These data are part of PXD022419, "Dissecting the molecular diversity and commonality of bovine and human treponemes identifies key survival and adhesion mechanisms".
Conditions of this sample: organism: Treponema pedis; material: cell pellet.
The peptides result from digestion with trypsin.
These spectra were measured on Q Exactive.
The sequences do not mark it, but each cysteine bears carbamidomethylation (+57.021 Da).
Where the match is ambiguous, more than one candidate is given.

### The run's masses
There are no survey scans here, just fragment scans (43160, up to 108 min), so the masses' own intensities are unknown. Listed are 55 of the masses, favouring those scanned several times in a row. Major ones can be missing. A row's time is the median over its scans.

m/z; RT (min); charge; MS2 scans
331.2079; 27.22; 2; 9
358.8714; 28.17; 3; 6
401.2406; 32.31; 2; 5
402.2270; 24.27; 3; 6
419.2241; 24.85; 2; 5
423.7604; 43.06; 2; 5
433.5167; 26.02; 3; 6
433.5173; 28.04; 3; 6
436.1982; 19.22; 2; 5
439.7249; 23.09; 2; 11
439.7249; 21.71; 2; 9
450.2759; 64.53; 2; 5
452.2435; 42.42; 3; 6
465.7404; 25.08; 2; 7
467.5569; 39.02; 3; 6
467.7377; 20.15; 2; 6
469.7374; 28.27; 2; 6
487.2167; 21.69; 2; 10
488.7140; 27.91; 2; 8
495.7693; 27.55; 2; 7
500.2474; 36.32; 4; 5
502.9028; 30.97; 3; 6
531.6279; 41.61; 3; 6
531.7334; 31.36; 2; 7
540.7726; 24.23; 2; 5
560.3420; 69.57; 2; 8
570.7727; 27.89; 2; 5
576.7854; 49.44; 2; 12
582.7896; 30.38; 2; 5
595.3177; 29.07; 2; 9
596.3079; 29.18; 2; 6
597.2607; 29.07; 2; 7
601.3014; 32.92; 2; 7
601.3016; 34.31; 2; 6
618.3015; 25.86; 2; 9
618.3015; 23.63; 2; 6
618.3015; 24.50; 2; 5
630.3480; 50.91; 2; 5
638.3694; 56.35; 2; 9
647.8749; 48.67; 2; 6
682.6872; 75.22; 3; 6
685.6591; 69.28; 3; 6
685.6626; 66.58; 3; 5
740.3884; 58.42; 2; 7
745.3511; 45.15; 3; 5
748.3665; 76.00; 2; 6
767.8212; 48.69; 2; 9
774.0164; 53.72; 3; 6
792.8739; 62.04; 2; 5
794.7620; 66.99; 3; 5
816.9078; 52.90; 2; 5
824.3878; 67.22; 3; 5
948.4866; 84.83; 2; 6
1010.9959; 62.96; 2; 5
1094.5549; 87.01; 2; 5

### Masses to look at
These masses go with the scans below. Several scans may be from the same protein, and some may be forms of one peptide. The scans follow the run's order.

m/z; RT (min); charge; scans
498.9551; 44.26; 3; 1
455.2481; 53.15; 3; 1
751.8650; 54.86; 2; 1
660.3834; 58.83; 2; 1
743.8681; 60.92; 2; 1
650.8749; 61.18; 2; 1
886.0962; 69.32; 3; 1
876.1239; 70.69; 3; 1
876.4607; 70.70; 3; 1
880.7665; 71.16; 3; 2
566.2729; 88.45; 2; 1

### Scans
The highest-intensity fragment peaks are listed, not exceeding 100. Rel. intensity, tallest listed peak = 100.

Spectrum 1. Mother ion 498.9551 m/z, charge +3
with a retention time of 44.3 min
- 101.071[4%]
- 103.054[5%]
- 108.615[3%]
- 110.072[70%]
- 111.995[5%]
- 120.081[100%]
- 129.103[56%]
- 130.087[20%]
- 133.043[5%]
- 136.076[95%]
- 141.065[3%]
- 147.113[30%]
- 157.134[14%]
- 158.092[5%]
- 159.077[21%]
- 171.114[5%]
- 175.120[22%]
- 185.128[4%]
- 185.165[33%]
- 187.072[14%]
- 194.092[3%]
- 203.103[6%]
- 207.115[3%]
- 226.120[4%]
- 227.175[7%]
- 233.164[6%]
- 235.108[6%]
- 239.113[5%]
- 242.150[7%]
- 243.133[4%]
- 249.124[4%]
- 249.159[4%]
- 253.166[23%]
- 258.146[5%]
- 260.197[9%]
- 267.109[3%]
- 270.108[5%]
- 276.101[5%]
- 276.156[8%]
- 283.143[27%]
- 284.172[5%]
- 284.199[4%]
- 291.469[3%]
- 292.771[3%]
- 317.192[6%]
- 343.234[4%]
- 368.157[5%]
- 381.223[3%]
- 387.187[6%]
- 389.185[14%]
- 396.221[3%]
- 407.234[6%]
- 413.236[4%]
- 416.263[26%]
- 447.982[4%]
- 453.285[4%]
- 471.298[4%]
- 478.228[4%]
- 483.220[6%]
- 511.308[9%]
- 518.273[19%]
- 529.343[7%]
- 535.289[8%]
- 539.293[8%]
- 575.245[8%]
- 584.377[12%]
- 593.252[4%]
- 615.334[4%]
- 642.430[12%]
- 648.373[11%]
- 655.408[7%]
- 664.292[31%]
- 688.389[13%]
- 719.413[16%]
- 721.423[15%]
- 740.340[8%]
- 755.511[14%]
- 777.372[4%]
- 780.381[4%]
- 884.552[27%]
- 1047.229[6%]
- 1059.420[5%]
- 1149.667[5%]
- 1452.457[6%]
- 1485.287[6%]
Peak annotations: 110.072 = imm. H | 133.043 = imm. C(cam) | 158.092 = y1-17 | 175.120 = y1 | 185.165 = a2 | 242.150 = internal-VAA | 317.192 = y3 | 368.157 = internal-THE | 416.263 = y4 | 511.308 = y9(2+) | 529.343 = y5 | 642.430 = y6 | 740.340 = b6 | 755.511 = y7 | 884.552 = y8
Leading candidate: LVCTHEILIVAAR (prob. 99%)
Source protein: Glycosyl transferase family protein (TPE_1929, S6A0W8, Treponema pedis)

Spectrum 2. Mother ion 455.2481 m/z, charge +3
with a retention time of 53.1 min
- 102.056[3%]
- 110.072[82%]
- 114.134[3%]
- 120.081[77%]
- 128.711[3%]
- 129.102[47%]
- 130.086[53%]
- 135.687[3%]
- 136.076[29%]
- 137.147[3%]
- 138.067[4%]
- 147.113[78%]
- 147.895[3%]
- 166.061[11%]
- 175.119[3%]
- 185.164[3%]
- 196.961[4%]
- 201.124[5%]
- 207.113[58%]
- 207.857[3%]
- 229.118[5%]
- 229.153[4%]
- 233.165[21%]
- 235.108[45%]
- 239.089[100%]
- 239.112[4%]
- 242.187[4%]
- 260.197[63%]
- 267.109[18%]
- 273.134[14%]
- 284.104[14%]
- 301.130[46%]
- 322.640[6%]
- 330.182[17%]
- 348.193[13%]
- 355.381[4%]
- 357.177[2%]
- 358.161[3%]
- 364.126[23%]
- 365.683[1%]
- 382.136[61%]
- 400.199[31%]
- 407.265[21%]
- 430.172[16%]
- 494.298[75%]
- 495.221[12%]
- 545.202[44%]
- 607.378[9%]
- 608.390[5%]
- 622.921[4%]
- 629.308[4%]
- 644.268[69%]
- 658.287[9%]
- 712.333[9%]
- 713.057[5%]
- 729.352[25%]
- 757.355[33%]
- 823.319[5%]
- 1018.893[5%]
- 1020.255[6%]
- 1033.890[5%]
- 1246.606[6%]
Peak annotations: 102.056 = imm. E | 110.072 = imm. H | 120.081 = imm. F | 129.102 = y1-18 | 130.086 = y1-17 | 136.076 = imm. Y | 147.113 = y1 | 201.124 = internal-LS | 207.113 = internal-SF-28 | 229.118 = internal-DL | 235.108 = internal-SF | 239.112 = internal-HE-28 | 242.187 = y2-18 | 260.197 = y2 | 267.109 = internal-HE | 273.134 = internal-YH-28 | 301.130 = internal-YH | 322.640 = b5(2+) | 330.182 = internal-LSF-18 | 348.193 = internal-LSF | 358.161 = internal-EDL | 364.126 = internal-HED-18 | 382.136 = internal-HED | 400.199 = b3 | 407.265 = y3 | 430.172 = internal-YHE | 494.298 = y4 | 495.221 = internal-HEDL | 545.202 = internal-YHED | 607.378 = y5 | 644.268 = b5 | 729.352 = a6 | 757.355 = b6
Leading candidate: VYHEDLLSFIK (prob. 99%)
Source protein: DNA-binding response regulator (TPE_0270, S6A2K7, Treponema pedis)

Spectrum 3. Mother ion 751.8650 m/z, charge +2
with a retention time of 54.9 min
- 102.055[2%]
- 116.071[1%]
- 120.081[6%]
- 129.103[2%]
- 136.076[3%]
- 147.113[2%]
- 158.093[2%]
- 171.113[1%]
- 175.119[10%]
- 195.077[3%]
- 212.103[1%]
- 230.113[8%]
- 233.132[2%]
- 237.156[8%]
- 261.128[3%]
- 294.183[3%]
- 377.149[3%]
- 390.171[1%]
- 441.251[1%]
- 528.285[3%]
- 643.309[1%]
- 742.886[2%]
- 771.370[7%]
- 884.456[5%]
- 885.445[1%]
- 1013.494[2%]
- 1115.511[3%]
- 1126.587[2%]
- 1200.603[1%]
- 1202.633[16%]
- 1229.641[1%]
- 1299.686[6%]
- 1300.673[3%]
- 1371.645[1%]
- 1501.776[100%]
Peak annotations: 102.055 = imm. E | 120.081 = imm. F | 129.103 = y1-18 | 147.113 = y1 | 212.103 = b2-18 | 230.113 = b2 | 294.183 = y2 | 377.149 = b3 | 390.171 = internal-M[Oxidation]LE | 441.251 = y3 | 528.285 = y4 | 643.309 = y5 | 771.370 = y7 | 884.456 = y8 | 1013.494 = y9 | 1126.587 = y10
Leading candidate: TQM[Oxidation]LELGADSFFK (prob. 99%)
Source protein: DNA-binding response regulator (TPE_0270, S6A2K7, Treponema pedis)

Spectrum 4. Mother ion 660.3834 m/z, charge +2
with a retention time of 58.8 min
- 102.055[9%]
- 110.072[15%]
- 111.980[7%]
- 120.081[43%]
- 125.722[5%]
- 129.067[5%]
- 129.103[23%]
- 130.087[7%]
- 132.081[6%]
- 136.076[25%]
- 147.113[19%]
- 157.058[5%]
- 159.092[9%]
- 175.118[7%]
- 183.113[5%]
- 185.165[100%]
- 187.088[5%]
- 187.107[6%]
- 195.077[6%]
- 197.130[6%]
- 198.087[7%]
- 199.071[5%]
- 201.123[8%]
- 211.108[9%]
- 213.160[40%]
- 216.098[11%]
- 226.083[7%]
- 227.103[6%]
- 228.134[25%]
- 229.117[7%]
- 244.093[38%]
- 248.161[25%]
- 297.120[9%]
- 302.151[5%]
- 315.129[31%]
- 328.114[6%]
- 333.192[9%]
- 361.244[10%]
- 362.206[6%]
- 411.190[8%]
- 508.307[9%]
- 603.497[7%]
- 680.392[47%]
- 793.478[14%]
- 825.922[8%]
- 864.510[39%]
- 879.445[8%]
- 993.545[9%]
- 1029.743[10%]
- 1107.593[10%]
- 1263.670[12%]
Peak annotations: 102.055 = imm. E | 120.081 = imm. F | 129.103 = y1-18 | 130.087 = y1-17 | 147.113 = y1 | 185.165 = a2 | 213.160 = b2 | 216.098 = internal-NE-28 | 226.083 = internal-NE-18 | 228.134 = internal-LN | 244.093 = internal-NE | 248.161 = y2 | 315.129 = internal-NEA | 361.244 = y3 | 362.206 = internal-TFL | 508.307 = y4 | 680.392 = y6 | 793.478 = y7 | 864.510 = y8 | 993.545 = y9 | 1107.593 = y10
Leading candidate: VLNEAIATFLTK (prob. 99%)
Source protein: DNA-binding response regulator (TPE_0270, S6A2K7, Treponema pedis)

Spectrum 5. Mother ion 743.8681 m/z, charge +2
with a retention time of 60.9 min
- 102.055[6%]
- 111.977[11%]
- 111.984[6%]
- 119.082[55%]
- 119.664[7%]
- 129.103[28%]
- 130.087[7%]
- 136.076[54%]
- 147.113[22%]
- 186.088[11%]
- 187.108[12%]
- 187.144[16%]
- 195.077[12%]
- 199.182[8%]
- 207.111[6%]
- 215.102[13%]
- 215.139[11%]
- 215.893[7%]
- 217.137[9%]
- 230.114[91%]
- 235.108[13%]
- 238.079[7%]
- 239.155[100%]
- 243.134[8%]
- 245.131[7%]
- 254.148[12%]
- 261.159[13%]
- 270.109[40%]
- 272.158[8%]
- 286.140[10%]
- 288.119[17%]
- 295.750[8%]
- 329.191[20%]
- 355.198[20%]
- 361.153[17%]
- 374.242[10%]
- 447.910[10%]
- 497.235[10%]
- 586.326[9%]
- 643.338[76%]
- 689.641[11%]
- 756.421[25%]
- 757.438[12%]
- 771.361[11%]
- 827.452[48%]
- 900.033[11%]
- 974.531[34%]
Against scan 3, this peptide measures about 15.99 Da lighter. The peaks in common include scan 3's b2, y1 and y7. Moved by the same mass: that scan's b3 to 361.153.
Peak annotations: 102.055 = imm. E | 129.103 = y1-18 | 130.087 = y1-17 | 147.113 = y1 | 230.114 = b2 | 361.153 = b3 | 771.361 = y7
Leading candidate: TQMLELGADSFFK (prob. 90%)
Source protein: DNA-binding response regulator (TPE_0270, S6A2K7, Treponema pedis)
Probably co-isolated: EGTLLFAIGPDNIK (2+), giving 288.119 = b3 | 374.242 = y3 | 643.338 = y6 | 756.421 = y7 | 974.531 = y9

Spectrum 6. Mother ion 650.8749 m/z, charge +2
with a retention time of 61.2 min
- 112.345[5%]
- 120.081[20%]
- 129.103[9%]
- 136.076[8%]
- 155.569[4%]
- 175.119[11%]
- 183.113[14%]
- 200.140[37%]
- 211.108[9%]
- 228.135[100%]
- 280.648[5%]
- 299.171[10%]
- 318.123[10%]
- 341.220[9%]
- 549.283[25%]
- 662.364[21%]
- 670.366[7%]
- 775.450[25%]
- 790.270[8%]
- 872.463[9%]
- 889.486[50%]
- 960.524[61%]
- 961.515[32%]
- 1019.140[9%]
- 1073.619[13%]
Peak annotations: 175.119 = y1 | 200.140 = a2 | 211.108 = b2-17 | 228.135 = b2 | 299.171 = internal-NIA | 318.123 = y2-17 | 341.220 = b3 | 549.283 = y4 | 662.364 = y5 | 775.450 = y6 | 872.463 = y7-17 | 889.486 = y7 | 960.524 = y8 | 1073.619 = y9
Leading candidate: INIANLITLCR (prob. 99%)
Source protein: CDP-alcohol phosphatidyltransferase (TPE_0567, S5ZYE9, Treponema pedis)

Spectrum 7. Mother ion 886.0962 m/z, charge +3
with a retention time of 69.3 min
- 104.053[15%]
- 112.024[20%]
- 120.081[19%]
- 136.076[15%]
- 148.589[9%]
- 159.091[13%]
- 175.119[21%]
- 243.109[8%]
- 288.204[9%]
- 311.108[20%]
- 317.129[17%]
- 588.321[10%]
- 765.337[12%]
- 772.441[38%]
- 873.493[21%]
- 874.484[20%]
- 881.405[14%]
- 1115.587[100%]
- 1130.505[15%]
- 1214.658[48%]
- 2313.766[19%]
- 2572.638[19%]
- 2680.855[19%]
Peak annotations: 104.053 = imm. M | 136.076 = imm. Y | 159.091 = imm. W | 175.119 = y1 | 243.109 = internal-NQ | 288.204 = y2 | 311.108 = b2 | 317.129 = internal-ANM | 588.321 = y4 | 772.441 = y6 | 873.493 = y7 | 881.405 = b8 | 1115.587 = y9 | 1214.658 = y10
Leading candidate: M[Oxidation]YSALEVANMCGVVNQTAINWIR (prob. 90%)
Source protein: DNA-binding response regulator (TPE_0270, S6A2K7, Treponema pedis)

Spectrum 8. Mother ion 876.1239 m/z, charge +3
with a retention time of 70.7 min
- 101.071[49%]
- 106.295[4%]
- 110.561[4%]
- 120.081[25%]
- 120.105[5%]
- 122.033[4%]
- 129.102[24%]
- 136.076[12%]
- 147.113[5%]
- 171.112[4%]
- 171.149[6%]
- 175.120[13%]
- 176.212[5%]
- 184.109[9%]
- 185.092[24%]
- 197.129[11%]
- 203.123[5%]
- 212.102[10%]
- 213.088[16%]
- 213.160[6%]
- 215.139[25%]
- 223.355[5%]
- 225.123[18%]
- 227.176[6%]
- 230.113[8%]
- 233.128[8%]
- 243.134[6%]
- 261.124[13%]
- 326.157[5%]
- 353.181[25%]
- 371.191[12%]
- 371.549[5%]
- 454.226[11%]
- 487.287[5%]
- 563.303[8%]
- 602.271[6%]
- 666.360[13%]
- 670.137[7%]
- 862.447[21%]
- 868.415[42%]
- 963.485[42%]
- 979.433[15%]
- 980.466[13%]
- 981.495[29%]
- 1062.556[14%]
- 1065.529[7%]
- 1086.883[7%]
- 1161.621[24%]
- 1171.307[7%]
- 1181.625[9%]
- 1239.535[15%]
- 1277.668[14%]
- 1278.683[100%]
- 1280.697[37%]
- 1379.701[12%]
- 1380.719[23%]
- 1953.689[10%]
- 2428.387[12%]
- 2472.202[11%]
Peak annotations: 120.081 = imm. F | 129.102 = y1-18 | 136.076 = imm. Y | 147.113 = y1 | 487.287 = internal-PYII | 563.303 = y5 | 862.447 = y8 | 963.485 = y9 | 979.433 = b9 | 1062.556 = y10 | 1161.621 = y11 | 1239.535 = b11
Leading candidate: IKSDDSFGEPYIIVVTGLEDSTLK (prob. 90%)
Source protein: DNA-binding response regulator (TPE_0270, S6A2K7, Treponema pedis)

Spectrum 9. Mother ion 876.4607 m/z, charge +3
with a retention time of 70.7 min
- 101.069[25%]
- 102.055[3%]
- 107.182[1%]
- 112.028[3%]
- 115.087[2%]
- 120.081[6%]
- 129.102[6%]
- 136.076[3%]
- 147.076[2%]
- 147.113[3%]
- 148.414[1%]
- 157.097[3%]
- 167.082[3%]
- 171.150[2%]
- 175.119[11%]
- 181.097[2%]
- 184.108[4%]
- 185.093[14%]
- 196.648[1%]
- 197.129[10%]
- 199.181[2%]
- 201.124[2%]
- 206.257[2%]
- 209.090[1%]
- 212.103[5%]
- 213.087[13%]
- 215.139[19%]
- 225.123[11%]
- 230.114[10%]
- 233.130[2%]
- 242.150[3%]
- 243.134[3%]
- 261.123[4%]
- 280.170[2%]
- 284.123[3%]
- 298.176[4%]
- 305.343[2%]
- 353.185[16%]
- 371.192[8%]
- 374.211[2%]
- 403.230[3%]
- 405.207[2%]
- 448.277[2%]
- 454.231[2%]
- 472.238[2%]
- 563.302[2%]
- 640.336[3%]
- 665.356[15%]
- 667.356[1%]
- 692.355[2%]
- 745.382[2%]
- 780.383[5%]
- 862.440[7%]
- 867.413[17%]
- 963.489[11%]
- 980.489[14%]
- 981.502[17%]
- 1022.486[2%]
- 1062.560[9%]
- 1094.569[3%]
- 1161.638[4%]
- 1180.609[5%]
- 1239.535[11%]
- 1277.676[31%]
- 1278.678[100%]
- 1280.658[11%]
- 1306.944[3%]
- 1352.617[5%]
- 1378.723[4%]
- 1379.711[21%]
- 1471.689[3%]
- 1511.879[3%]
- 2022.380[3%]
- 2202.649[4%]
Peak annotations: 102.055 = imm. E | 120.081 = imm. F | 129.102 = y1-18 | 136.076 = imm. Y | 147.113 = y1 | 448.277 = y4 | 563.302 = y5 | 692.355 = y6 | 862.440 = y8 | 963.489 = y9 | 1062.560 = y10 | 1161.638 = y11 | 1239.535 = b11 | 1352.617 = b12
Leading candidate: IKSDDSFGEPYIIVVTGLEDSTLK as its M+1 isotope (prob. 90%)
Source protein: DNA-binding response regulator (TPE_0270, S6A2K7, Treponema pedis)

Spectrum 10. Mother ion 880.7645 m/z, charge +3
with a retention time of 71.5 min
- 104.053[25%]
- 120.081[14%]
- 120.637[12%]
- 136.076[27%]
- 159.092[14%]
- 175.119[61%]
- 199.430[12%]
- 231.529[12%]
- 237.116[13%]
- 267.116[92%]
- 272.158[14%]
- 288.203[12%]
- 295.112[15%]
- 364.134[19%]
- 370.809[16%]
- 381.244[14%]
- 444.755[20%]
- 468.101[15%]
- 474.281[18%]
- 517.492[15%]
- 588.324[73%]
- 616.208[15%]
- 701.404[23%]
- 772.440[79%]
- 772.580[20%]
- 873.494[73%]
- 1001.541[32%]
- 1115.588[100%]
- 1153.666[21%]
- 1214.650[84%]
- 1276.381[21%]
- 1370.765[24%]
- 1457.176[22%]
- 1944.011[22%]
Against scan 7, this peptide measures about 16.00 Da lighter. Recurring here: scan 7's y1, y2, y4, y6, y7, y9 and y10. Shifted by that mass: that scan's b2 to 295.112.
Peak annotations: 104.053 = imm. M | 136.076 = imm. Y | 159.092 = imm. W | 175.119 = y1 | 267.116 = a2 | 272.158 = internal-SAL | 288.203 = y2 | 295.112 = b2 | 364.134 = b3-18 | 474.281 = y3 | 588.324 = y4 | 701.404 = y5 | 772.440 = y6 | 873.494 = y7 | 1001.541 = y8 | 1115.588 = y9 | 1214.650 = y10 | 1370.765 = y12
Leading candidate: MYSALEVANMCGVVNQTAINWIR (prob. 99%)
Source protein: DNA-binding response regulator (TPE_0270, S6A2K7, Treponema pedis)

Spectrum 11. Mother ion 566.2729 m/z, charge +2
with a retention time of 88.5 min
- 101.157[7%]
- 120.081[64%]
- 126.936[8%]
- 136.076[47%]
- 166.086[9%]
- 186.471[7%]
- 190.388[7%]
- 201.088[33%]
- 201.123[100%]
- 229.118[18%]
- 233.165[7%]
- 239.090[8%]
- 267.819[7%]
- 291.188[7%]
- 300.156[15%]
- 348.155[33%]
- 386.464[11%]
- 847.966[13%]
Peak annotations: 120.081 = imm. F | 136.076 = imm. Y | 166.086 = y1 | 201.088 = internal-AE | 201.123 = a2 | 229.118 = b2 | 300.156 = b3 | 348.155 = internal-AEF
Leading candidate: DIAEFIYNF (prob. 90%)
Source protein: Glycosyl transferase family protein (TPE_1929, S6A0W8, Treponema pedis)

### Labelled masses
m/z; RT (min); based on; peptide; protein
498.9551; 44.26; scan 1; LVCTHEILIVAAR; Glycosyl transferase family protein (S6A0W8)
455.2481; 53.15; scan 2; VYHEDLLSFIK; DNA-binding response regulator (S6A2K7)
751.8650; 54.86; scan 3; TQM[Oxidation]LELGADSFFK; DNA-binding response regulator (S6A2K7)
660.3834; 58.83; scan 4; VLNEAIATFLTK; DNA-binding response regulator (S6A2K7)
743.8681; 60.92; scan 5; TQMLELGADSFFK; DNA-binding response regulator (S6A2K7)
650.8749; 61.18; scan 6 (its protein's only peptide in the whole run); INIANLITLCR; CDP-alcohol phosphatidyltransferase (S5ZYE9) (rests on one peptide)
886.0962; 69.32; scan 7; M[Oxidation]YSALEVANMCGVVNQTAINWIR; DNA-binding response regulator (S6A2K7)
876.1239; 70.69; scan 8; IKSDDSFGEPYIIVVTGLEDSTLK; DNA-binding response regulator (S6A2K7)
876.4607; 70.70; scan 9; IKSDDSFGEPYIIVVTGLEDSTLK as its M+1 isotope; DNA-binding response regulator (S6A2K7)
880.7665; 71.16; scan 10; MYSALEVANMCGVVNQTAINWIR; DNA-binding response regulator (S6A2K7)
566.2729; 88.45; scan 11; DIAEFIYNF; Glycosyl transferase family protein (S6A0W8)

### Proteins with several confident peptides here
- Scans 1 and 11: 2 peptides of Glycosyl transferase family protein (TPE_1929, S6A0W8, Treponema pedis). These scans cover residues 111-123 and 371-379 of its 379 residues.
- Scans 2, 3, 4, 5, 7, 8, 9 and 10: 5 peptides of DNA-binding response regulator (TPE_0270, S6A2K7, Treponema pedis). These scans cover residues 12-34, 50-60, 90-101 and 147-183 of its 201 residues.